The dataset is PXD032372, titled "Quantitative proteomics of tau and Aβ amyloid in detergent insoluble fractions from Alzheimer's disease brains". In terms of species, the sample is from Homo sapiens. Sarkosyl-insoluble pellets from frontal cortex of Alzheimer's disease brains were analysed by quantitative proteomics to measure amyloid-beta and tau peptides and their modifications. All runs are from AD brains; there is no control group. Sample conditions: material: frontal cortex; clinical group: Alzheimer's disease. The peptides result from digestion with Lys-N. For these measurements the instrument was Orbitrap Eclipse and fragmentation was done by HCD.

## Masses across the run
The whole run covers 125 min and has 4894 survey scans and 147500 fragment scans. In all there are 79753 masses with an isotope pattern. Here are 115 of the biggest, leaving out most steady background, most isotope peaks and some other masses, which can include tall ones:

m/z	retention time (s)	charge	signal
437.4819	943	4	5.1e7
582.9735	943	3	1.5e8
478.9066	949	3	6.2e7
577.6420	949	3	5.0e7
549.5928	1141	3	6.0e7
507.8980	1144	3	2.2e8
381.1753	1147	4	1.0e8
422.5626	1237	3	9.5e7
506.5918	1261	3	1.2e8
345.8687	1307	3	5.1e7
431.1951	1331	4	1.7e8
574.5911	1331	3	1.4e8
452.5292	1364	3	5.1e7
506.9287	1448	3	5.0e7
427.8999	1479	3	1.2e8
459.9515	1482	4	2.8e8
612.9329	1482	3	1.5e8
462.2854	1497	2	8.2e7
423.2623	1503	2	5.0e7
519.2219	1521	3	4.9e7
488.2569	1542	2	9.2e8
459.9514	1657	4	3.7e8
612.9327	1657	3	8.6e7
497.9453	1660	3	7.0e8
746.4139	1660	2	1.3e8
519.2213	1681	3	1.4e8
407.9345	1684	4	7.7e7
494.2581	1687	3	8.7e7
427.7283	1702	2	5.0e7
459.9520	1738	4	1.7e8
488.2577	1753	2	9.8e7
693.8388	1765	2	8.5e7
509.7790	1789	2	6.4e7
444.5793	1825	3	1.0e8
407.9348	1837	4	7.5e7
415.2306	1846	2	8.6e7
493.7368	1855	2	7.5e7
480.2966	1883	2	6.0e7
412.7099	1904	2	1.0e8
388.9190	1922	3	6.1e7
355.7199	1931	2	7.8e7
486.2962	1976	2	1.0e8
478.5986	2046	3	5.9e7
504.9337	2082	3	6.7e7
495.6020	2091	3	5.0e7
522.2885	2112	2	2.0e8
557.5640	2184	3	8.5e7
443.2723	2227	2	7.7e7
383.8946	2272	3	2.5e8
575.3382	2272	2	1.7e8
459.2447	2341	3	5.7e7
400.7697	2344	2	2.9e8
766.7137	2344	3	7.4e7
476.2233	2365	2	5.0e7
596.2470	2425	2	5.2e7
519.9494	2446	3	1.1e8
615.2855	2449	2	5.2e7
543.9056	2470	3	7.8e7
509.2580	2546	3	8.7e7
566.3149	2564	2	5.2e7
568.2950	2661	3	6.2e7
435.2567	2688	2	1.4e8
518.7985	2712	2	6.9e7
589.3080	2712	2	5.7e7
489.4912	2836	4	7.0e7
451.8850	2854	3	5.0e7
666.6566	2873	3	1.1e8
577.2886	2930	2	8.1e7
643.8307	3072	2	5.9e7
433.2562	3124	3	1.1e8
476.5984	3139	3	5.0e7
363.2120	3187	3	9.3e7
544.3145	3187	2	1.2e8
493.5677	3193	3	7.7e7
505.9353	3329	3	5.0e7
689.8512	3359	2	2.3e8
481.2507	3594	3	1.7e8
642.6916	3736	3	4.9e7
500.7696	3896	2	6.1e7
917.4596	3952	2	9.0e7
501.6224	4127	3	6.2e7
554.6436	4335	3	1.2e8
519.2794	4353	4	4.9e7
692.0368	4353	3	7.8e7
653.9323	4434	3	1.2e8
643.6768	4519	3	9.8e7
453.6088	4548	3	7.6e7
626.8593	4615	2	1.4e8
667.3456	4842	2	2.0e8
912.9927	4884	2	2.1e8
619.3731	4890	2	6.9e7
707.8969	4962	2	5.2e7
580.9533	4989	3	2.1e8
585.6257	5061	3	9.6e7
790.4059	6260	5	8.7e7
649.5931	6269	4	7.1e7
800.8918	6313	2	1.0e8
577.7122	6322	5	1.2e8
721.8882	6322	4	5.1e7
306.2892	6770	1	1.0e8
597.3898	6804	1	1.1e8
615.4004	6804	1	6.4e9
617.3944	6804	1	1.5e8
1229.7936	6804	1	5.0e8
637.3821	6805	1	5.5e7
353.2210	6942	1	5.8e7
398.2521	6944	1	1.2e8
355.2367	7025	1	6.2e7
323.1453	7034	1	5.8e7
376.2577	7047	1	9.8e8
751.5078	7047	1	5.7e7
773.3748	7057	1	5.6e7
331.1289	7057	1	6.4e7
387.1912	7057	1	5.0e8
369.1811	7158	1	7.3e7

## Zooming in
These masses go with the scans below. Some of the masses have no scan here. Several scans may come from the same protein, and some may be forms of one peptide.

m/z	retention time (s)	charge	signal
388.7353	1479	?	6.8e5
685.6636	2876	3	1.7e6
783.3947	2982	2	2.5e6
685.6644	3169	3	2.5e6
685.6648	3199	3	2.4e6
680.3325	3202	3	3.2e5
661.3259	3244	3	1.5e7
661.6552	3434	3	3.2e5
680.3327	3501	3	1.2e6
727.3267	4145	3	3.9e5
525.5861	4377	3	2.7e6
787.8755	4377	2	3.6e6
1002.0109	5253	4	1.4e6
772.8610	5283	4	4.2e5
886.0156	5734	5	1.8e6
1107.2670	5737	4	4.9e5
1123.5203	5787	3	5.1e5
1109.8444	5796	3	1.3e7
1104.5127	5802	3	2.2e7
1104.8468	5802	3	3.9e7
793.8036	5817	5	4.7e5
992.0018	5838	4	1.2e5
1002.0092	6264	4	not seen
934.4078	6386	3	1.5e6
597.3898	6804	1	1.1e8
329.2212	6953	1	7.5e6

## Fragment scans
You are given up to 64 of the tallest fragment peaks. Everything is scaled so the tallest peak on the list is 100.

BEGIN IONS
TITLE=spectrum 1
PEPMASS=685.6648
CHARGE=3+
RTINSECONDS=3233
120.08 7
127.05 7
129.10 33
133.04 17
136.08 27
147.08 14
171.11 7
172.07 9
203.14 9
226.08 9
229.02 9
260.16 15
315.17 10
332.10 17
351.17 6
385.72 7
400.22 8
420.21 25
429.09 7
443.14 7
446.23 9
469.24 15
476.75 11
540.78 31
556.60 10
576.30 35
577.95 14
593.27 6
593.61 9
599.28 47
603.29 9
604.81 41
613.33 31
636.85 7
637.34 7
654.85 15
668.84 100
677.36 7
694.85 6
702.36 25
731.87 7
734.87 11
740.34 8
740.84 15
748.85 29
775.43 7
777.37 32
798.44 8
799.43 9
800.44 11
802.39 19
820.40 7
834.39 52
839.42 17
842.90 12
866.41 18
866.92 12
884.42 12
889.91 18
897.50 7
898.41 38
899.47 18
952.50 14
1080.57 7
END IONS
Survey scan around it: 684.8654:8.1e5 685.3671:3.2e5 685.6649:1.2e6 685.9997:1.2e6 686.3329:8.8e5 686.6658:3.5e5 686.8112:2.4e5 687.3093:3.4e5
Candidate: M[+15.9949]RE[+57.0215]IVHIQAGQC[+57.0215]GNQIGA
Probability correct: 0.45
Also possible: [+57.0215]-M[+15.9949]REIVHIQAGQC[+57.0215]GNQIGA, probability 0.10; [+57.0215]-M[+15.9949]REIVHLQAGQC[+57.0215]GNQIGA, probability 0.10
Source protein: Tubulin beta-4B chain (TUBB4B, P68371) (or a close relative), if the peptide is right
Peak annotations under the best match: Imm-C(cam) at 133.04; y2 at 147.08; internal-IG at 171.11; internal-GN at 172.07; y3 at 260.16; internal-C[+57.0215]GN at 332.10; b6++ at 420.21; b7++ at 476.75; b8++ at 540.78; b9++ at 576.30; b4 at 603.29; b10++ at 604.81; b11++ at 668.84; b5 at 702.36; b12-NH3++ at 740.34; b12++ at 748.85; b13++ at 777.37; b14++ at 834.39; b6 at 839.42; b15-NH3++ at 889.91; b15++ at 898.41; b7 at 952.50

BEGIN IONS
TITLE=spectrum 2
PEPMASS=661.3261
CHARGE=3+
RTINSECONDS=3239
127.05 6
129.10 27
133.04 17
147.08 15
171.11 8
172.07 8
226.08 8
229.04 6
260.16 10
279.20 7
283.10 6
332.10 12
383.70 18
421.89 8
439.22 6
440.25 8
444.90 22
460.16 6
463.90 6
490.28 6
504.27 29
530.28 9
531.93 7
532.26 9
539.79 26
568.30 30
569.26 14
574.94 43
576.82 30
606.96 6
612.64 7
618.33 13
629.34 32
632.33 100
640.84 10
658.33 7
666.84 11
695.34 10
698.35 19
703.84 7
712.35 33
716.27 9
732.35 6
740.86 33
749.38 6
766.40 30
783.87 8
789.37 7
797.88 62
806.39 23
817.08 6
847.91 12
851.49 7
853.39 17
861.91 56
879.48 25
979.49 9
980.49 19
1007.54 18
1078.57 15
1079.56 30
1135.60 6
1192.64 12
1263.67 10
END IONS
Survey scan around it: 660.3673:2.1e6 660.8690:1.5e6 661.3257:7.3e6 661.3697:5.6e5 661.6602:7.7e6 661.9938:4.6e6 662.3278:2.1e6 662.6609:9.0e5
Candidate: MREIVHIQAGQC[+57.0215]GNQIGA
Probability correct: 0.50
Also possible: MREIVHLQAGQC[+57.0215]GNQIGA, probability 0.50
Source protein: Tubulin beta-4B chain (TUBB4B, P68371) (or a close relative)
Peak annotations under the best match: Imm-C(cam) at 133.04; y2 at 147.08; internal-IG at 171.11; internal-GN at 172.07; y3 at 260.16; internal-C[+57.0215]GN at 332.10; b6++ at 383.70; b7++ at 440.25; internal-QC[+57.0215]GN at 460.16; b8++ at 504.27; b4 at 530.28; b9++ at 539.79; b10++ at 568.30; b5 at 629.34; b11++ at 632.33; b12-NH3++ at 703.84; b12++ at 712.35; b13-NH3++ at 732.35; b13++ at 740.86; b6-NH3 at 749.38; b6 at 766.40; b14-NH3++ at 789.37; b14++ at 797.88; y16++ at 847.91; a7 at 851.49; b15-NH3++ at 853.39; b15++ at 861.91; b7 at 879.48; b8 at 1007.54; b9 at 1078.57; b10 at 1135.60; b11 at 1263.67

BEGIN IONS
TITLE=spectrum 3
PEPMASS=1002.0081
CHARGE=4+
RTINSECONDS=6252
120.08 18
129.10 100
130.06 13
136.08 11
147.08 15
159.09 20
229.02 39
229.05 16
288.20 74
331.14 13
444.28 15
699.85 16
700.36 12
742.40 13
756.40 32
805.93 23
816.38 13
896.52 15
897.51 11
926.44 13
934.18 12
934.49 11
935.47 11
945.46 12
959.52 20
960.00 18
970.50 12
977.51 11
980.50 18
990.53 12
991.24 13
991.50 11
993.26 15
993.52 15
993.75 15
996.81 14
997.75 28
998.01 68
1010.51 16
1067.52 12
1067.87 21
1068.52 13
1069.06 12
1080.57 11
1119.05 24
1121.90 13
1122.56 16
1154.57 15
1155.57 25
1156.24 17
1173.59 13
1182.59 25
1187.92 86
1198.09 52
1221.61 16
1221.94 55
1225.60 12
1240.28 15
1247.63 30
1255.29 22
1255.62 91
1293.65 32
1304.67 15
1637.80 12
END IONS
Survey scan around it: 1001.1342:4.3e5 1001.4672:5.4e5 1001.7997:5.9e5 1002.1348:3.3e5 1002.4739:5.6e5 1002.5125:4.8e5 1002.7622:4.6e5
Candidate: KLTTPTYGDLNH[+57.0215]LVSATMSGVTTC[+57.0215]LRFPGQLNADLR
Probability correct: 0.25
Also possible: KLTTPTYGD[+57.0215]LNHLVSATMSGVTTC[+57.0215]LRFPGQLNADLR, probability 0.10
Source protein: Tubulin beta-4B chain (TUBB4B, P68371) (or a close relative), if the peptide is right
Peak annotations under the best match: Imm-F at 120.08; Imm-Y at 136.08; y2 at 288.20; b4 at 444.28; b12++ at 699.85; b13++ at 756.40; b14++ at 805.93; y25+++ at 934.49; y17++ at 959.52; b9 at 977.51; precursor-NH3++++ at 997.75; y29+++ at 1067.52; y19++ at 1068.52; y20++ at 1119.05; y30+++ at 1121.90; b21++ at 1122.56; y21++ at 1154.57; y31+++ at 1155.57; y32+++ at 1187.92; y22++ at 1198.09; y33+++ at 1221.61; y23++ at 1247.63; y34+++ at 1255.29; y34+++ isotope at 1255.62

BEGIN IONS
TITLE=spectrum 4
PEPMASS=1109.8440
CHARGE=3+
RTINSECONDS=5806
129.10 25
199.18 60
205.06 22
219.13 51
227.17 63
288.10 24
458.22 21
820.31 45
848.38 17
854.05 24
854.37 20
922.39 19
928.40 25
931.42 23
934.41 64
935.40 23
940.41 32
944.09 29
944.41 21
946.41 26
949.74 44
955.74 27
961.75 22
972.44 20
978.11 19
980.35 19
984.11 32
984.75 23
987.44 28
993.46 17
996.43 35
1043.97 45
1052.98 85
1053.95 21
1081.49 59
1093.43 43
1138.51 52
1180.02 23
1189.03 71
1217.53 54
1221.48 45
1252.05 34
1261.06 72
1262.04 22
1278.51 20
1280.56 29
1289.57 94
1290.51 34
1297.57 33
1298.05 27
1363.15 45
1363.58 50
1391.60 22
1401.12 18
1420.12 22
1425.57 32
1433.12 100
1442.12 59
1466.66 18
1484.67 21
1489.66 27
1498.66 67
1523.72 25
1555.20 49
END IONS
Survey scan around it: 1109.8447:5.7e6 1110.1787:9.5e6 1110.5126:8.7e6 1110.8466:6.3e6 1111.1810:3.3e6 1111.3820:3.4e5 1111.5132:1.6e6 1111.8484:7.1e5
Candidate: KEAESC[+57.0215]DC[+57.0215]LQGFQLTHSLGGGTGSGM[+15.9949]GTLLIS
Probability correct: 0.90
Also possible: KEAESC[+57.0215]DC[+57.0215]LQGFQLTHSLGGGTGSGM[+15.9949]GTLLLS, probability 0.10
Source protein: Tubulin beta-4B chain (TUBB4B, P68371) (or a close relative)
Peak annotations under the best match: internal-LL-CO at 199.18; internal-GM[+15.9949] at 205.06; y2 at 219.13; internal-LL at 227.17; b4 at 458.22; b7 at 820.31; b16-NH3++ at 944.41; b8 at 980.35; b17-H2O++ at 987.44; b17++ at 996.43; b18-H2O++ at 1043.97; b18++ at 1052.98; b19++ at 1081.49; b9 at 1093.43; b21++ at 1138.51; b22-H2O++ at 1180.02; b22++ at 1189.03; b23++ at 1217.53; b10 at 1221.48; b24-H2O++ at 1252.05; b24++ at 1261.06; b11 at 1278.51; b25-H2O++ at 1280.56; b25++ at 1289.57; b27++ at 1391.60; b12 at 1425.57; b28-H2O++ at 1433.12; b28++ at 1442.12; b29-H2O++ at 1489.66; b29++ at 1498.66; b30++ at 1555.20

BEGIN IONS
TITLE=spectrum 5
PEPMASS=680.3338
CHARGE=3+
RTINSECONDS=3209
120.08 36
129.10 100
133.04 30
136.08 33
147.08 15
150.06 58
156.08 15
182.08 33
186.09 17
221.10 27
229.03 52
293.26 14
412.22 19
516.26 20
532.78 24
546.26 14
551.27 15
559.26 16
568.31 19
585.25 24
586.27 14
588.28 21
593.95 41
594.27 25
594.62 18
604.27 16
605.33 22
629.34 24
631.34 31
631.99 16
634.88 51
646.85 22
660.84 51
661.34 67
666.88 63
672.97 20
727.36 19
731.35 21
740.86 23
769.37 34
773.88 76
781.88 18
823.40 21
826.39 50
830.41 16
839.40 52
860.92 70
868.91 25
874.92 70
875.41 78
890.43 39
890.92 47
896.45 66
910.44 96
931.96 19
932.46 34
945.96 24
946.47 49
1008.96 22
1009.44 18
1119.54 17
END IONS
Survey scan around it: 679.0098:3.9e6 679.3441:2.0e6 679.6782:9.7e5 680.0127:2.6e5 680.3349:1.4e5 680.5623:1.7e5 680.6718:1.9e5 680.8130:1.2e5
Candidate: MREIVH[+57.0215]IQAGQC[+57.0215]GNQIGA
Probability correct: 0.35
Also possible: MREIVH[+57.0215]LQAGQC[+57.0215]GNQIGA, probability 0.35
Source protein: Tubulin beta-4B chain (TUBB4B, P68371) (or a close relative), if the peptide is right
Peak annotations under the best match: Imm-C(cam) at 133.04; y2 at 147.08; b6++ at 412.22; b8++ at 532.78; b9++ at 568.31; b5 at 629.34; b11++ at 660.84; b11++ isotope at 661.34; b12++ at 740.86; b13++ at 769.37; b14++ at 826.39; b15++ at 890.43; b15++ isotope at 890.92; y17-NH3++ at 945.96; y17-NH3++ isotope at 946.47

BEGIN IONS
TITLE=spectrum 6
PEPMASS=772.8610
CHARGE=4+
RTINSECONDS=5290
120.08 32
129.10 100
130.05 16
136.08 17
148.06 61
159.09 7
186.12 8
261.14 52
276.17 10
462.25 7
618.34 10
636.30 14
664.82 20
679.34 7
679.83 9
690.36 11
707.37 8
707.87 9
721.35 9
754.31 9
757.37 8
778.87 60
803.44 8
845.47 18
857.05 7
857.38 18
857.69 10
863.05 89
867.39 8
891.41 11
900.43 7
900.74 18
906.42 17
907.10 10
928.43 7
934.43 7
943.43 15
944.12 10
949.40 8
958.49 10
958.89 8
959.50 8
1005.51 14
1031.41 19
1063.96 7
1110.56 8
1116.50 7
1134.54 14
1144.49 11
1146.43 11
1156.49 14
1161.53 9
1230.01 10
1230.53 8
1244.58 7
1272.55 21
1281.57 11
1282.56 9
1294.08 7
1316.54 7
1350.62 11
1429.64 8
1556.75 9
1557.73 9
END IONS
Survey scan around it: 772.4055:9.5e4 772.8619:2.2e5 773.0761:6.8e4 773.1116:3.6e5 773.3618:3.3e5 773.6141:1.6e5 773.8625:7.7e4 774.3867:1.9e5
Candidate: KFWEVISDEHGIDPTGTYHGDSDLQLE
Probability correct: 0.99
Source protein: Tubulin beta-4B chain (TUBB4B, P68371) (or a close relative)
Peak annotations: Imm-F at 120.08; y1-H2O at 130.05; Imm-Y at 136.08; y1 at 148.06; Imm-W at 159.09; y2 at 261.14; b2 at 276.17; b3 at 462.25; b10++ at 636.30; b11++ at 664.82; b5 at 690.36; b12++ at 721.35; b13++ at 778.87; b6 at 803.44; b23+++ at 863.05; b24+++ at 900.74; b16++ at 906.42; b25+++ at 943.43; b8 at 1005.51; b9 at 1134.54; b23++ at 1294.08; b24++ at 1350.62; b13 at 1556.75

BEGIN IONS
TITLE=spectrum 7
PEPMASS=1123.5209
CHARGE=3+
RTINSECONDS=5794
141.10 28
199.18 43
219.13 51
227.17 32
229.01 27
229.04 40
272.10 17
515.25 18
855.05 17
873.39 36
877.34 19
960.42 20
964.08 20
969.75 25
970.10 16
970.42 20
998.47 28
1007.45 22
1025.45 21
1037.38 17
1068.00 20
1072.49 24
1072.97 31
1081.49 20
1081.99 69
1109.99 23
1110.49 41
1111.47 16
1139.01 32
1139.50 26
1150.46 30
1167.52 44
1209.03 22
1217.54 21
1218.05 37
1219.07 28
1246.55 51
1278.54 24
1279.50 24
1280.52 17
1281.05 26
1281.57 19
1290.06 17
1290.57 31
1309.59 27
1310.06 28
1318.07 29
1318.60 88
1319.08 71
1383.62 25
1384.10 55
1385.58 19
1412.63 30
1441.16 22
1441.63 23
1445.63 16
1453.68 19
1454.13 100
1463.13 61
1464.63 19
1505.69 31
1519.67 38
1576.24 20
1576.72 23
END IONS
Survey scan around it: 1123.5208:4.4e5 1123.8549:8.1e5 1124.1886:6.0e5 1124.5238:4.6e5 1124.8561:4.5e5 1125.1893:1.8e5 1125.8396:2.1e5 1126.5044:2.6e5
Candidate: [+57.0215]-KEAESC[+57.0215]DC[+57.0215]LQGFQLTHSLGGGTGSGMGTLLIS
Probability correct: 0.20
Also possible: K[+57.0215]EAESC[+57.0215]DC[+57.0215]LQGFQLTHSLGGGTGSGMGTLLIS, probability 0.05
Source protein: Tubulin beta-4B chain (TUBB4B, P68371) (or a close relative), if the peptide is right
Peak annotations under the best match: y2 at 219.13; b4 at 515.25; b7 at 877.34; b8 at 1037.38; b18-H2O++ at 1072.49; b18-NH3++ at 1072.97; b18++ at 1081.49; b19++ at 1109.99; b19++ isotope at 1110.49; b9 at 1150.46; b22-NH3++ at 1209.03; b22++ at 1217.54; b22++ isotope at 1218.05; b24-NH3++ at 1281.05; b25-NH3++ at 1309.59; b25++ at 1318.07; b26++ at 1383.62; b28-NH3++ at 1454.13

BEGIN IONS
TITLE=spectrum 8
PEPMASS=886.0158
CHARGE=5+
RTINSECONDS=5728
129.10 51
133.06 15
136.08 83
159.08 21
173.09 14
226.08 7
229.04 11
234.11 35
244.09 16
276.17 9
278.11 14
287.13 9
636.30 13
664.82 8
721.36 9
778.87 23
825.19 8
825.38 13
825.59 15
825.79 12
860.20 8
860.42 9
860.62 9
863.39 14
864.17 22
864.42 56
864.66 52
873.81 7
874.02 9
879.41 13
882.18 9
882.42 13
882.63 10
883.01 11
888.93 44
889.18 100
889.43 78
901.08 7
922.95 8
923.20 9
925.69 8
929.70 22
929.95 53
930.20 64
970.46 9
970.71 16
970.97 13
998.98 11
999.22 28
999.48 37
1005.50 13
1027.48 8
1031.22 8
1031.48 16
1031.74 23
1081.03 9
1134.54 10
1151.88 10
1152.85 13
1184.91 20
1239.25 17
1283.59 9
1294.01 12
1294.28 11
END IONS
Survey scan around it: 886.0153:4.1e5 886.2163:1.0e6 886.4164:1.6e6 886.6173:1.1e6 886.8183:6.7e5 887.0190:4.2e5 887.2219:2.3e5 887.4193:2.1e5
Against scan 6, this peptide measures about 1337.63 Da heavier. Recurring here: that scan's b2, b8, b9, b10++, b11++, b12++ and b13++.
Candidate: KFWEVISDEHGIDPTGTYHGDSDLQLERINVYYNEATGG
Probability correct: 0.90
Source protein: Tubulin beta-4B chain (TUBB4B, P68371) (or a close relative)
Peak annotations: y2 at 133.06; Imm-Y at 136.08; y3 at 234.11; b2 at 276.17; y4-H2O at 287.13; b10++ at 636.30; b11++ at 664.82; b12++ at 721.36; b13++ at 778.87; precursor-H2O^5 at 882.42; precursor-H2O^5 isotope at 882.63; b8 at 1005.50; b9 at 1134.54; b30+++ at 1151.88; b31+++ at 1184.91; b32+++ at 1239.25

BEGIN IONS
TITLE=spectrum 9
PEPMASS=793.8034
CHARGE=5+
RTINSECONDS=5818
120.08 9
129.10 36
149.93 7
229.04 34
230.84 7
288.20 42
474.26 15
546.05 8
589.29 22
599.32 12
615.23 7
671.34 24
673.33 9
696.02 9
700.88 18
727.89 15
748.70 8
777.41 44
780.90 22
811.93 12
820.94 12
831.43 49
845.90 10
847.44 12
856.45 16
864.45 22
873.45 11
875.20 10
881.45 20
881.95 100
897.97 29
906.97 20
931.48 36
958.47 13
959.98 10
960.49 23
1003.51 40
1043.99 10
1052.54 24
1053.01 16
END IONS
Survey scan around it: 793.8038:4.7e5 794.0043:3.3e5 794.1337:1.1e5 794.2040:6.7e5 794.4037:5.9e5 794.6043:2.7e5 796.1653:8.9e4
Candidate: KLTTPTYGDLNHLVSATM[+15.9949]SGVTTC[+57.0215]LRFPGQLN[+0.9840]ADLR
Probability correct: 0.90
Source protein: Tubulin beta-4B chain (TUBB4B, P68371) (or a close relative)
Peak annotations: Imm-F at 120.08; y2 at 288.20; y4 at 474.26; y5 at 589.29; b12++ at 671.34; y12++ at 700.88; b13++ at 727.89; b14++ at 777.41; y13++ at 780.90; b15-H2O++ at 811.93; b15++ at 820.94; y14++ at 831.43; b16-H2O++ at 847.44; b16++ at 856.45; y15++ at 881.95; b17-H2O++ at 897.97; b17++ at 906.97; y16++ at 931.48; y17++ at 959.98; y18++ at 1003.51; b20-NH3++ at 1043.99; b20++ at 1052.54

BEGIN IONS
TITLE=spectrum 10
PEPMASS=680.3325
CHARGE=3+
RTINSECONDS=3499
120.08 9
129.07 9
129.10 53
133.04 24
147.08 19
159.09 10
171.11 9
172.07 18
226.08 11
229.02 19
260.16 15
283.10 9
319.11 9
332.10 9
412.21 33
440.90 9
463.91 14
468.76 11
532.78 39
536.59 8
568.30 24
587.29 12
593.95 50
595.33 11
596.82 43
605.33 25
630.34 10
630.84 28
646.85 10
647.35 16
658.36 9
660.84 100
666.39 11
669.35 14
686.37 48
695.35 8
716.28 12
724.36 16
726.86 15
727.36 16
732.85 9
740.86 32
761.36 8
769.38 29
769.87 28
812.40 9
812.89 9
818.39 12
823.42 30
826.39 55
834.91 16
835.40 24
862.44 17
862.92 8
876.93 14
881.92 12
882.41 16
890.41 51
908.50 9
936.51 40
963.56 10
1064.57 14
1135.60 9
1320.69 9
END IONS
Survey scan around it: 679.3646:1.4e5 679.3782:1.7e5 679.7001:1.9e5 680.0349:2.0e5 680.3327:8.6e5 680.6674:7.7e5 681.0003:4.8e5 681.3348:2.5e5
Candidate: MRE[+57.0215]IVHIQAGQC[+57.0215]GNQIGA
Probability correct: 0.30
Also possible: [+57.0215]-MREIVHIQAGQC[+57.0215]GNQIGA, probability 0.15; [+57.0215]-MREIVHLQAGQC[+57.0215]GNQIGA, probability 0.15; M[+57.0215]REIVHIQAGQC[+57.0215]GNQIGA, probability 0.05
Source protein: Tubulin beta-4B chain (TUBB4B, P68371) (or a close relative), if the peptide is right
Peak annotations under the best match: y2-H2O at 129.07; Imm-C(cam) at 133.04; y2 at 147.08; internal-IG at 171.11; internal-GN at 172.07; y3 at 260.16; internal-C[+57.0215]GN at 332.10; b6++ at 412.21; b7++ at 468.76; b8++ at 532.78; b9++ at 568.30; b4 at 587.29; b10++ at 596.82; b11++ at 660.84; b5 at 686.37; y14++ at 726.86; y14++ isotope at 727.36; b12++ at 740.86; b13++ at 769.38; b6 at 823.42; b14++ at 826.39; b15-NH3++ at 881.92; b15-NH3++ isotope at 882.41; b15++ at 890.41; b7 at 936.51; b8 at 1064.57; b9 at 1135.60; b11 at 1320.69

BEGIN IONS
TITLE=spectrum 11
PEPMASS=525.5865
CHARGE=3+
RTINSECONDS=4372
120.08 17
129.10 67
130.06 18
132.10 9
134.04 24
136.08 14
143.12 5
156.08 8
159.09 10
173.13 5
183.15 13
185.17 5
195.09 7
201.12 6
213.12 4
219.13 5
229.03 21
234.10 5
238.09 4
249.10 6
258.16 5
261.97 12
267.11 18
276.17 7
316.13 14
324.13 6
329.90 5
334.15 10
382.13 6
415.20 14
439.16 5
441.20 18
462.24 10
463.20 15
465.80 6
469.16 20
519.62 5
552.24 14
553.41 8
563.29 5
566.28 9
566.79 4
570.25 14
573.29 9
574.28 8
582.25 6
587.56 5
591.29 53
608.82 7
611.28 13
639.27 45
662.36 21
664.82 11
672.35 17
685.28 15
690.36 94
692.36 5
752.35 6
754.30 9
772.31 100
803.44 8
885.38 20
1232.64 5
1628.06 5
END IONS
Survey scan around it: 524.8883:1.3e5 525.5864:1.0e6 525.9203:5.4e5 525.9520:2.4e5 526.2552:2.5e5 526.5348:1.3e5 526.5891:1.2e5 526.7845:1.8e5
Against scan 6, the neutral mass is about 1513.68 Da lighter. Shared peaks include that scan's b2, b3, b5, b6 and b11++.
Candidate: KFWEVISDEHGID
Probability correct: 0.99
Source protein: Tubulin beta-4B chain (TUBB4B, P68371) (or a close relative)
Peak annotations: Imm-F at 120.08; y1 at 134.04; Imm-W at 159.09; internal-IS-CO at 173.13; internal-HG at 195.09; internal-IS at 201.12; internal-EH-H2O at 249.10; b2-H2O at 258.16; internal-EH at 267.11; b2 at 276.17; internal-WE at 316.13; internal-EHG at 324.13; internal-FW at 334.15; internal-DEH at 382.13; internal-WEV at 415.20; internal-DEHG at 439.16; y4 at 441.20; b3 at 462.24; internal-FWE at 463.20; internal-SDEH at 469.16; y5-H2O at 552.24; a4 at 563.29; y5 at 570.25; b4-H2O at 573.29; b4 at 591.29; a5 at 662.36; b11++ at 664.82; b5-H2O at 672.35; y6 at 685.28; b5 at 690.36; y7-H2O at 754.30; y7 at 772.31; b6 at 803.44

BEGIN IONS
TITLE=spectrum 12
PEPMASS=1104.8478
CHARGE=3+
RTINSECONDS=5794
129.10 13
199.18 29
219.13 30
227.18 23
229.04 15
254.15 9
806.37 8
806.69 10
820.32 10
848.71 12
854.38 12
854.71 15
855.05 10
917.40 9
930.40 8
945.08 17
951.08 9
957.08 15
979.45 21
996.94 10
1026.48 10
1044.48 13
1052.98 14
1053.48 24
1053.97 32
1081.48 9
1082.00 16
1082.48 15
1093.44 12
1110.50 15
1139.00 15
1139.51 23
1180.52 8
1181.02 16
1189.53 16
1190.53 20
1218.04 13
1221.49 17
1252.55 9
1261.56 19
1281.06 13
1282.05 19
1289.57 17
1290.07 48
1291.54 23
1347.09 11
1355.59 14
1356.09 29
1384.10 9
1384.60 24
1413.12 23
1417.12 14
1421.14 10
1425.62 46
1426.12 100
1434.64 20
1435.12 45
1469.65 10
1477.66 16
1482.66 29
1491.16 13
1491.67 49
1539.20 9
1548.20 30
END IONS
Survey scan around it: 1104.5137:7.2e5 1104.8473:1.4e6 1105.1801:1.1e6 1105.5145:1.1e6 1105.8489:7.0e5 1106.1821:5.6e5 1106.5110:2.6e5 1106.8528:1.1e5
Against scan 4, this peptide measures about 14.99 Da lighter. Shared peaks include scan 4's b7, b9, b10 and y2. Shifted by that mass, divided by the ion's charge: that scan's b27++ to 1384.10, b28++ to 1434.64, b29++ to 1491.16.
Candidate: KEAESC[+57.0215]DC[+57.0215]LQGFQ[+0.9840]LTHSLGGGTGSGMGTLLIS
Probability correct: 0.70
Source protein: Tubulin beta-4B chain (TUBB4B, P68371) (or a close relative), if the peptide is right
Peak annotations: internal-LL-CO at 199.18; y2 at 219.13; internal-LL at 227.18; b7 at 820.32; b17++ at 996.94; b18-H2O++ at 1044.48; b18++ at 1053.48; b19++ at 1082.00; b9 at 1093.44; b20++ at 1110.50; b21++ at 1139.00; b22-H2O++ at 1180.52; b22-NH3++ at 1181.02; b22++ at 1189.53; b23++ at 1218.04; b10 at 1221.49; b24-H2O++ at 1252.55; b24++ at 1261.56; b25-H2O++ at 1281.06; b25++ at 1290.07; b26-NH3++ at 1347.09; b26++ at 1355.59; b26++ isotope at 1356.09; b27++ at 1384.10; b27++ isotope at 1384.60; b28-H2O++ at 1425.62; b28-NH3++ at 1426.12; b28++ at 1434.64; b29-NH3++ at 1482.66; b29++ at 1491.16; b30-NH3++ at 1539.20

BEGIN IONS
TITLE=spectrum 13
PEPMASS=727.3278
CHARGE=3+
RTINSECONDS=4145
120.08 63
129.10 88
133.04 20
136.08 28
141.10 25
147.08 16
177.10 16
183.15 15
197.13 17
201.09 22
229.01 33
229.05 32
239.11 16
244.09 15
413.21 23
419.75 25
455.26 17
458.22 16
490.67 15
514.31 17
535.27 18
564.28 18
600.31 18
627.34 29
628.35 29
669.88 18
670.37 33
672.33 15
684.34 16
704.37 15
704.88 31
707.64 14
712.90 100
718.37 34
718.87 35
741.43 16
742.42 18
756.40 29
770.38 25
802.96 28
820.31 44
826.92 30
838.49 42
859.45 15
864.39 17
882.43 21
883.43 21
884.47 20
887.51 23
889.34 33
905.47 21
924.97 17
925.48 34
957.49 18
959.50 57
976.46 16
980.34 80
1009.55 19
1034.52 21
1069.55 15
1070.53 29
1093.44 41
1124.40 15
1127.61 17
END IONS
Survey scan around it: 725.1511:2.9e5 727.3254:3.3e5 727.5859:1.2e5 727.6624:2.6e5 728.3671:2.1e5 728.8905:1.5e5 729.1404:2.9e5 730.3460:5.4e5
Relative to scan 4, this peptide measures about 1147.55 Da lighter. Shared peaks include scan 4's b4, b7, b8 and b9.
Candidate: KEAESC[+57.0215]DC[+57.0215]LQGFQLTHSLG
Probability correct: 0.90
Source protein: Tubulin beta-4B chain (TUBB4B, P68371) (or a close relative)
Peak annotations: Imm-F at 120.08; Imm-C(cam) at 133.04; y4 at 413.21; b4 at 458.22; b8++ at 490.67; y10-H2O++ at 535.27; y6 at 627.34; y12-NH3++ at 672.33; b7 at 820.31; y8-H2O at 884.47; y9 at 959.50; b8 at 980.34; y10-H2O at 1069.55; y10-NH3 at 1070.53; b9 at 1093.44

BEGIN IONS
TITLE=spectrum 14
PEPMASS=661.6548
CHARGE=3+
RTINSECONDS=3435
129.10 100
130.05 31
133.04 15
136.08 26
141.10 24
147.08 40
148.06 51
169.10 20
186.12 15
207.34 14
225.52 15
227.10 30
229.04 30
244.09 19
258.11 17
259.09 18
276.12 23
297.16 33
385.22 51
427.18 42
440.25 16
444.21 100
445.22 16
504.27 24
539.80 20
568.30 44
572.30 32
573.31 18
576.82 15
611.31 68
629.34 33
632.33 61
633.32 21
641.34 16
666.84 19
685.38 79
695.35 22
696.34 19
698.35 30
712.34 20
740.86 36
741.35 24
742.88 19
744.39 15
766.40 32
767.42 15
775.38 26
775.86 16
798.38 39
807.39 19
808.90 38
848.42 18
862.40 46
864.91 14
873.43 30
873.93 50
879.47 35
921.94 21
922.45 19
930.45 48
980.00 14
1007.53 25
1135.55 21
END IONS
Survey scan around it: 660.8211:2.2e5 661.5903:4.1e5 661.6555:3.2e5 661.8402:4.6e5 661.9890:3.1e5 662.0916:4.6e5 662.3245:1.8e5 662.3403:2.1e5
Candidate: MREIVHIQAGQC[+57.0215]GN[+0.9840]QIGA
Probability correct: 0.50
Also possible: MREIVHLQAGQC[+57.0215]GN[+0.9840]QIGA, probability 0.50
Source protein: Tubulin beta-4B chain (TUBB4B, P68371) (or a close relative)
Peak annotations under the best match: Imm-C(cam) at 133.04; y2 at 147.08; b7++ at 440.25; b8++ at 504.27; b9++ at 539.80; b10++ at 568.30; b5 at 629.34; b11++ at 632.33; b12++ at 712.34; b13++ at 740.86; b6 at 766.40; y15-NH3++ at 775.38; b14++ at 798.38; y16++ at 848.42; b15++ at 862.40; b7 at 879.47; b8 at 1007.53

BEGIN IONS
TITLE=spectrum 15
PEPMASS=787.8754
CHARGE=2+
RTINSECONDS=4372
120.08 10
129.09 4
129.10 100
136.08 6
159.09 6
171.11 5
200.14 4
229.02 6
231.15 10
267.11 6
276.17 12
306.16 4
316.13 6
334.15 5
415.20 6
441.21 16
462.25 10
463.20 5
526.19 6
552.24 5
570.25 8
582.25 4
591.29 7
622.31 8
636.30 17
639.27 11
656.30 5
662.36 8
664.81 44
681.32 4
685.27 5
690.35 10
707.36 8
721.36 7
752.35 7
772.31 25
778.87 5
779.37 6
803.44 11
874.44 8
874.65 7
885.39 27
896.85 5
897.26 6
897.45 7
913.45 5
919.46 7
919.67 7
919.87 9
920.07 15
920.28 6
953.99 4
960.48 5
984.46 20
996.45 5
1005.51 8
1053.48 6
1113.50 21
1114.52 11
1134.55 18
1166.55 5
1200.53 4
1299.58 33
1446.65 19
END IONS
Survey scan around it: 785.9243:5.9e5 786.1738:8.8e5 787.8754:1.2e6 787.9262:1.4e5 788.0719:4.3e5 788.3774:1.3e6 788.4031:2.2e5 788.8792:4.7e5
Same neutral mass as scan 11, in a different charge state and at about the same time. The peaks in common include scan 11's b4, b5, b6, b11++, y4, y5, y6 and y7.
Candidate: KFWEVISDEHGID
Probability correct: 0.99
Source protein: Tubulin beta-4B chain (TUBB4B, P68371) (or a close relative)
Peak annotations: Imm-F at 120.08; Imm-W at 159.09; internal-GI at 171.11; internal-EH at 267.11; b2 at 276.17; internal-FW-CO at 306.16; internal-WE at 316.13; internal-FW at 334.15; internal-WEV at 415.20; y4 at 441.21; b3 at 462.25; internal-FWE at 463.20; y5-H2O at 552.24; y5 at 570.25; b4 at 591.29; b10++ at 636.30; b11-NH3++ at 656.30; a5 at 662.36; b11++ at 664.81; y6 at 685.27; b5 at 690.35; b12++ at 721.36; y7 at 772.31; precursor-H2O++ at 778.87; precursor-NH3++ at 779.37; b6 at 803.44; y8 at 885.39; y9 at 984.46; b8 at 1005.51; y10 at 1113.50; b9 at 1134.55; y11 at 1299.58; y12 at 1446.65

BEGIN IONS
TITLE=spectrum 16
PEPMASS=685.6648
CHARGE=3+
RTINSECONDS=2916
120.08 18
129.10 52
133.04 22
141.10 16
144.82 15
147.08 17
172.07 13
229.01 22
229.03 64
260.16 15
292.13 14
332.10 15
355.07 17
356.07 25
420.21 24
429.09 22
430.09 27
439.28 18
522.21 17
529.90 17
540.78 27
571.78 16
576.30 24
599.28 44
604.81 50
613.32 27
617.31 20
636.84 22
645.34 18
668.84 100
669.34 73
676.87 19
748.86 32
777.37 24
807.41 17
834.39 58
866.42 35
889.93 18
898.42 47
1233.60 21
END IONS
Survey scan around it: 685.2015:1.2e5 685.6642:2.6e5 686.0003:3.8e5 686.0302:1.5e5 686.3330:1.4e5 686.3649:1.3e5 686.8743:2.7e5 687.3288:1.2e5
Candidate: M[+15.9949]REIVH[+57.0215]IQAGQC[+57.0215]GNQIGA
Probability correct: 0.35
Also possible: M[+15.9949]REIVH[+57.0215]LQAGQC[+57.0215]GNQIGA, probability 0.35
Source protein: Tubulin beta-4B chain (TUBB4B, P68371) (or a close relative), if the peptide is right
Peak annotations under the best match: Imm-C(cam) at 133.04; y2 at 147.08; y3 at 260.16; b6++ at 420.21; b8++ at 540.78; b9++ at 576.30; b10++ at 604.81; b5 at 645.34; b11++ at 668.84; b12++ at 748.86; b13++ at 777.37; b14++ at 834.39; b15++ at 898.42

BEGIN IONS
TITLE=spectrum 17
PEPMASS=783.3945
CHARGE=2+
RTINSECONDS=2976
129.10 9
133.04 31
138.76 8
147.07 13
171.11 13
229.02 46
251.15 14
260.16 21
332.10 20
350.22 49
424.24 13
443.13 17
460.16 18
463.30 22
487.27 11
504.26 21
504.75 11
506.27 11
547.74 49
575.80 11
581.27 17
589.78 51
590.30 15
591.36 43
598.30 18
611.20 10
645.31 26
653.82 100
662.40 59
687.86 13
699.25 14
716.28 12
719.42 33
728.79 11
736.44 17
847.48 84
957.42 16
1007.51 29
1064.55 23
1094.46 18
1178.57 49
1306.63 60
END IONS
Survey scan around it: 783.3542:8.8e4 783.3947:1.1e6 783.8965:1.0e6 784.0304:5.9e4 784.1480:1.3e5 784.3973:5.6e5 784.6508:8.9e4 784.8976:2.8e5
Candidate: IVHIQAGQC[+57.0215]GNQIGA
Probability correct: 0.50
Also possible: IVHLQAGQC[+57.0215]GNQIGA, probability 0.50
Source protein: Tubulin beta-4B chain (TUBB4B, P68371) (or a close relative)
Peak annotations under the best match: Imm-C(cam) at 133.04; y2 at 147.07; internal-IG at 171.11; internal-HI at 251.15; y3 at 260.16; internal-C[+57.0215]GN at 332.10; b3 at 350.22; b8++ at 424.24; internal-QC[+57.0215]GN at 460.16; b4 at 463.30; b9++ at 504.26; b11-NH3++ at 581.27; b11++ at 589.78; b5 at 591.36; b12-NH3++ at 645.31; b12++ at 653.82; b6 at 662.40; b7 at 719.42; b8 at 847.48; b9 at 1007.51; b10 at 1064.55; b11 at 1178.57; b12 at 1306.63

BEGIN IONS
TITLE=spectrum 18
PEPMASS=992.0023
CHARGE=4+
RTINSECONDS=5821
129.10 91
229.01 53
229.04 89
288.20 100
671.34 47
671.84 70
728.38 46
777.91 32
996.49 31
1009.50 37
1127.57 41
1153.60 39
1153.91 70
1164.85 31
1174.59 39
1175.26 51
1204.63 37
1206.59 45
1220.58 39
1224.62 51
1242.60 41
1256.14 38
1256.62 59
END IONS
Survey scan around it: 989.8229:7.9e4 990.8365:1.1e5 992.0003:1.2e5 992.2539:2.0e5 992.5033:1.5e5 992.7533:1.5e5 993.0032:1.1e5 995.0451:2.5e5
Candidate: KLTTPTYGDLNHLVSATM[+15.9949]SGVTTC[+57.0215]LRFPGQLN[+0.9840]ADLR
Probability correct: 0.20
Also possible: KLTTPTYGDLN[+0.9840]HLVSATM[+15.9949]SGVTTC[+57.0215]LRFPGQLNADLR, probability 0.20; KLTTPTYGDLNHLVSATM[+15.9949]SGVTTC[+57.0215]LRFPGQ[+0.9840]LNADLR, probability 0.10
Source protein: Tubulin beta-4B chain (TUBB4B, P68371) (or a close relative), if the peptide is right
Peak annotations under the best match: y2 at 288.20; b12++ at 671.34; b12++ isotope at 671.84; y20++ at 1127.57; y32+++ at 1174.59; b11 at 1204.63; y22++ at 1206.59; y23++ at 1256.14

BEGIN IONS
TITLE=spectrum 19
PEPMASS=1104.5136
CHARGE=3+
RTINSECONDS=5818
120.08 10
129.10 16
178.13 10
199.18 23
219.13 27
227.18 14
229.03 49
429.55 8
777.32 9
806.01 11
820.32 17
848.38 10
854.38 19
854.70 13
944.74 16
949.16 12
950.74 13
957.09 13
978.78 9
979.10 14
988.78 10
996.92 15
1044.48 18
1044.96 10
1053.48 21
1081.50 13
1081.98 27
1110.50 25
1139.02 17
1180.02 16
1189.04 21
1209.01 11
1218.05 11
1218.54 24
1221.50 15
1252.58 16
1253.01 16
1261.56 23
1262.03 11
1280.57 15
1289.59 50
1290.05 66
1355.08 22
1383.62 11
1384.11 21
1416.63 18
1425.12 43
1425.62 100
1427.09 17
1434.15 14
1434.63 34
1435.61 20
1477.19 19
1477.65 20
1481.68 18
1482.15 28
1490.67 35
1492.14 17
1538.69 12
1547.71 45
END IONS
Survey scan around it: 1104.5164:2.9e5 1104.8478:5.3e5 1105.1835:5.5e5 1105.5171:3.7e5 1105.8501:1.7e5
Compared with scan 4, the neutral mass is about 15.99 Da lighter. The peaks in common include that scan's b7, b10, b19++, b22++, b25++ and y2. Shifted by that mass, divided by the ion's charge: scan 4's b27++ to 1383.62, b28++ to 1434.15, b29++ to 1490.67.
Candidate: KEAESC[+57.0215]DC[+57.0215]LQGFQLTHSLGGGTGSGMGTLLIS
Probability correct: 0.80
Also possible: KEAESC[+57.0215]DC[+57.0215]LQGFQLTHSLGGGTGSGMGTLLLS, probability 0.05
Source protein: Tubulin beta-4B chain (TUBB4B, P68371) (or a close relative)
Peak annotations under the best match: Imm-F at 120.08; y2 at 219.13; b13++ at 777.32; b7 at 820.32; b18-NH3++ at 1044.48; b19++ at 1081.50; b22-H2O++ at 1180.02; b22++ at 1189.04; b23-NH3++ at 1209.01; b10 at 1221.50; b25-H2O++ at 1280.57; b25++ at 1289.59; b26++ at 1355.08; b27++ at 1383.62; b27++ isotope at 1384.11; b28-H2O++ at 1425.12; b28-NH3++ at 1425.62; b28++ at 1434.15; b29-H2O++ at 1481.68; b29-NH3++ at 1482.15; b29++ at 1490.67; b30-NH3++ at 1538.69

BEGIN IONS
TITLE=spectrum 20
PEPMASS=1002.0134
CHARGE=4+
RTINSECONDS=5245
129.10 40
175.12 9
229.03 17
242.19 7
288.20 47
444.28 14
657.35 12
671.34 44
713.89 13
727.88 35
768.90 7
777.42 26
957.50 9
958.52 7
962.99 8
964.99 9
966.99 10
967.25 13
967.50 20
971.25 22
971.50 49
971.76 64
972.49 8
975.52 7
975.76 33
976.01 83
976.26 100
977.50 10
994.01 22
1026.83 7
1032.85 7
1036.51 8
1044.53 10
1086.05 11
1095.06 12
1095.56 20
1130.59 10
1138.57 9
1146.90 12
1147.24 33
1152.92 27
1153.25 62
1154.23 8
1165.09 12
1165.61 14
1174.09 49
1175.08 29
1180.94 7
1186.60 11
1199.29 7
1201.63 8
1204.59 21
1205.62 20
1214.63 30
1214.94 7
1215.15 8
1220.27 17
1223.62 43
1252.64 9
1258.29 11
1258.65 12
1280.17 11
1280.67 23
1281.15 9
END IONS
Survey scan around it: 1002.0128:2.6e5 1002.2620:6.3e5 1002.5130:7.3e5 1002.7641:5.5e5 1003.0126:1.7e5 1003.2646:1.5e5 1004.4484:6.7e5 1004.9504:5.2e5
Candidate: KLTTPTYGDLNHLVSATMSGVTTC[+57.0215]LRFPGQLNAD[+57.0215]LR
Probability correct: 0.25
Also possible: KLTTPTYGDLNHLVSATM[+57.0215]SGVTTC[+57.0215]LRFPGQLNADLR, probability 0.10
Source protein: Tubulin beta-4B chain (TUBB4B, P68371) (or a close relative), if the peptide is right
Peak annotations under the best match: y1 at 175.12; b2 at 242.19; y2 at 288.20; b4 at 444.28; b12++ at 671.34; b13++ at 727.88; b14-NH3++ at 768.90; b14++ at 777.42; b18++ at 972.49; b9 at 977.50; b20++ at 1044.53; y20-H2O++ at 1138.57; y21-H2O++ at 1174.09; b11-H2O at 1186.60

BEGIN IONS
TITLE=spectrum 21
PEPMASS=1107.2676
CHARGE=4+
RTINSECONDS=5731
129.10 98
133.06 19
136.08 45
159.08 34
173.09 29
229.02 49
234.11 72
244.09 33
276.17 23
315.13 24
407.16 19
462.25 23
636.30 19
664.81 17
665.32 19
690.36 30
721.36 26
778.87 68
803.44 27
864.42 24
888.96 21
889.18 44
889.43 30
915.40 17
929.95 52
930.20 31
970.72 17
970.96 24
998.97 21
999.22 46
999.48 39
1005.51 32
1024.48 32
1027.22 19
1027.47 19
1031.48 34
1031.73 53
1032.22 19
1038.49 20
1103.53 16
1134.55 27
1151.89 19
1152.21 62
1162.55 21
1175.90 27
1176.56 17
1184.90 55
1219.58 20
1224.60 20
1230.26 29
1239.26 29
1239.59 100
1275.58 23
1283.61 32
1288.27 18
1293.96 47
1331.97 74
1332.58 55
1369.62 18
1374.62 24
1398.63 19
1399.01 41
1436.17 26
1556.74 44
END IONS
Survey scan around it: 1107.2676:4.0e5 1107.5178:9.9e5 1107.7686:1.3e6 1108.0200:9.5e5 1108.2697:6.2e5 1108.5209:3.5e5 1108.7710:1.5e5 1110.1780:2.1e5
The same neutral mass as scan 8, in a different charge state and at about the same time. Recurring here: scan 8's b11++, b12++, b13++, b30+++, b31+++, b32+++, y2 and y3.
Candidate: KFWEVISDEHGIDPTGTYHGDSDLQLERINVYYNEATGG
Probability correct: 0.90
Source protein: Tubulin beta-4B chain (TUBB4B, P68371) (or a close relative)
Peak annotations: y2 at 133.06; Imm-Y at 136.08; y3 at 234.11; b2 at 276.17; internal-NEA at 315.13; internal-YNE at 407.16; b3 at 462.25; b10++ at 636.30; b11++ at 664.81; b11++ isotope at 665.32; b5 at 690.36; b12++ at 721.36; b13++ at 778.87; b6 at 803.44; b8 at 1005.51; b18++ at 1038.49; b9 at 1134.55; b30+++ at 1151.89; b30+++ isotope at 1152.21; b31+++ at 1184.90; b32+++ at 1239.26; b32+++ isotope at 1239.59; b35+++ at 1374.62; b13 at 1556.74

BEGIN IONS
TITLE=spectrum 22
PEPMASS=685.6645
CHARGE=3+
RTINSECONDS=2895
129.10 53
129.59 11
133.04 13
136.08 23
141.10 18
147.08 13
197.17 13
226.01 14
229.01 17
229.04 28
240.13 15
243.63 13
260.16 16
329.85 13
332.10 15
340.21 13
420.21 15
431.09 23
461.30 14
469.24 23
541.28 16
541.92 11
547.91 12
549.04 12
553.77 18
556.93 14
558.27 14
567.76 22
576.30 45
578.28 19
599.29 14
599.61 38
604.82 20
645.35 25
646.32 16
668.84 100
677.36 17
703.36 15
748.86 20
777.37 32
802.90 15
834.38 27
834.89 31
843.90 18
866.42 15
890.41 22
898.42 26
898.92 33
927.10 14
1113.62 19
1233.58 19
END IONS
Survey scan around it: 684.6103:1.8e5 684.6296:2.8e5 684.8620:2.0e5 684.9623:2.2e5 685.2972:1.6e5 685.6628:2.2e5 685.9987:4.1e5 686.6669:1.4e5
Candidate: M[+15.9949]REIVH[+57.0215]IQAGQC[+57.0215]GNQIGA
Probability correct: 0.35
Also possible: M[+15.9949]REIVH[+57.0215]LQAGQC[+57.0215]GNQIGA, probability 0.35
Source protein: Tubulin beta-4B chain (TUBB4B, P68371) (or a close relative), if the peptide is right
Peak annotations under the best match: Imm-C(cam) at 133.04; y2 at 147.08; y3 at 260.16; internal-C[+57.0215]GN at 332.10; b6++ at 420.21; b9++ at 576.30; b10++ at 604.82; b5 at 645.35; b11++ at 668.84; b12++ at 748.86; b13++ at 777.37; b14++ at 834.38; b14++ isotope at 834.89; b15++ at 898.42; b15++ isotope at 898.92

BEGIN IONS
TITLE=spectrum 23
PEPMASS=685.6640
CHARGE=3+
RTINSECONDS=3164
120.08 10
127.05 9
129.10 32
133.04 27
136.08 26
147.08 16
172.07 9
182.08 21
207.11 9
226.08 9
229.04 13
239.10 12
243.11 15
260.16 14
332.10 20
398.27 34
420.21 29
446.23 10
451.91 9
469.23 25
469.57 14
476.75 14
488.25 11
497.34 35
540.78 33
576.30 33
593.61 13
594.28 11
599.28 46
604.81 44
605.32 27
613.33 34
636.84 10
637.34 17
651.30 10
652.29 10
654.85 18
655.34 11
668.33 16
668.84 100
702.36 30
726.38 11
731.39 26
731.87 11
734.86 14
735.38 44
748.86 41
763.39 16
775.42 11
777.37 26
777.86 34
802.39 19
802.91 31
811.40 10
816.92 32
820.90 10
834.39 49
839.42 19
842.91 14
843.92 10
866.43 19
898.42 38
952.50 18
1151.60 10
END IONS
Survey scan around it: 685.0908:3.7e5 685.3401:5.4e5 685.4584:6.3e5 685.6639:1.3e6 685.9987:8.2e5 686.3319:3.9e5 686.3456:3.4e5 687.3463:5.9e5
Candidate: M[+15.9949]RE[+57.0215]IVHIQAGQC[+57.0215]GNQIGA
Probability correct: 0.35
Also possible: M[+15.9949]RE[+57.0215]IVHLQAGQC[+57.0215]GNQIGA, probability 0.35
Source protein: Tubulin beta-4B chain (TUBB4B, P68371) (or a close relative), if the peptide is right
Peak annotations under the best match: Imm-C(cam) at 133.04; y2 at 147.08; y3 at 260.16; internal-C[+57.0215]GN at 332.10; b6++ at 420.21; b7++ at 476.75; b8++ at 540.78; b9++ at 576.30; b10++ at 604.81; b11++ at 668.84; b5 at 702.36; b12++ at 748.86; b6-CH4SO at 775.42; b13++ at 777.37; b13++ isotope at 777.86; b14++ at 834.39; b6 at 839.42; b15++ at 898.42; b7 at 952.50; b9 at 1151.60

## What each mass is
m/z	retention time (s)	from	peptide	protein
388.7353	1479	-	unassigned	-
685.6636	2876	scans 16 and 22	M[+15.9949]REIVH[+57.0215]IQAGQC[+57.0215]GNQIGA (only a guess)	TUBB4B (or a close relative), if the peptide is right
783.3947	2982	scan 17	IVHIQAGQC[+57.0215]GNQIGA (I or L uncertain)	TUBB4B (or a close relative)
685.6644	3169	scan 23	M[+15.9949]RE[+57.0215]IVHIQAGQC[+57.0215]GNQIGA (only a guess)	TUBB4B (or a close relative), if the peptide is right
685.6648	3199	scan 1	M[+15.9949]RE[+57.0215]IVHIQAGQC[+57.0215]GNQIGA (only a guess)	TUBB4B (or a close relative), if the peptide is right
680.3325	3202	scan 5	MREIVH[+57.0215]IQAGQC[+57.0215]GNQIGA (only a guess)	TUBB4B (or a close relative), if the peptide is right
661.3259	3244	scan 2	MREIVHIQAGQC[+57.0215]GNQIGA (I or L uncertain)	TUBB4B (or a close relative)
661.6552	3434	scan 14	MREIVHIQAGQC[+57.0215]GN[+0.9840]QIGA (I or L uncertain)	TUBB4B (or a close relative)
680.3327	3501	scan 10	MRE[+57.0215]IVHIQAGQC[+57.0215]GNQIGA (only a guess)	TUBB4B (or a close relative), if the peptide is right
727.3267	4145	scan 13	KEAESC[+57.0215]DC[+57.0215]LQGFQLTHSLG	TUBB4B (or a close relative)
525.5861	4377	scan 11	KFWEVISDEHGID	TUBB4B (or a close relative)
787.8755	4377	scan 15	KFWEVISDEHGID	TUBB4B (or a close relative)
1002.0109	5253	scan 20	KLTTPTYGDLNHLVSATMSGVTTC[+57.0215]LRFPGQLNAD[+57.0215]LR (only a guess)	TUBB4B (or a close relative), if the peptide is right
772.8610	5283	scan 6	KFWEVISDEHGIDPTGTYHGDSDLQLE	TUBB4B (or a close relative)
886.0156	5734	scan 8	KFWEVISDEHGIDPTGTYHGDSDLQLERINVYYNEATGG	TUBB4B (or a close relative)
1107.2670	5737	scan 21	KFWEVISDEHGIDPTGTYHGDSDLQLERINVYYNEATGG	TUBB4B (or a close relative)
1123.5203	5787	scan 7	[+57.0215]-KEAESC[+57.0215]DC[+57.0215]LQGFQLTHSLGGGTGSGMGTLLIS (only a guess)	TUBB4B (or a close relative), if the peptide is right
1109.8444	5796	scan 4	KEAESC[+57.0215]DC[+57.0215]LQGFQLTHSLGGGTGSGM[+15.9949]GTLLIS	TUBB4B (or a close relative)
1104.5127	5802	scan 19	KEAESC[+57.0215]DC[+57.0215]LQGFQLTHSLGGGTGSGMGTLLIS (I or L uncertain)	TUBB4B (or a close relative)
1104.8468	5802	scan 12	KEAESC[+57.0215]DC[+57.0215]LQGFQ[+0.9840]LTHSLGGGTGSGMGTLLIS (uncertain)	TUBB4B (or a close relative), if the peptide is right
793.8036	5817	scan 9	KLTTPTYGDLNHLVSATM[+15.9949]SGVTTC[+57.0215]LRFPGQLN[+0.9840]ADLR	TUBB4B (or a close relative)
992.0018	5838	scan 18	KLTTPTYGDLNHLVSATM[+15.9949]SGVTTC[+57.0215]LRFPGQLN[+0.9840]ADLR (only a guess)	TUBB4B (or a close relative), if the peptide is right
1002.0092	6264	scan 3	KLTTPTYGDLNH[+57.0215]LVSATMSGVTTC[+57.0215]LRFPGQLNADLR (only a guess)	TUBB4B (or a close relative), if the peptide is right
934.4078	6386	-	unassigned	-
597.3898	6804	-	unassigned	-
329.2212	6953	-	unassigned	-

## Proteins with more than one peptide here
- Scans 2, 4, 6, 8, 9, 11, 13, 14, 15, 17, 19 and 21: 8 peptides of Tubulin beta-4B chain (TUBB4B, P68371). These scans cover residues 1-57, 122-153 and 216-251 of its 445 residues. Each could also come from a close relative. Scans 1, 3, 5, 7, 10, 12, 16, 18, 20, 22 and 23 may belong here too.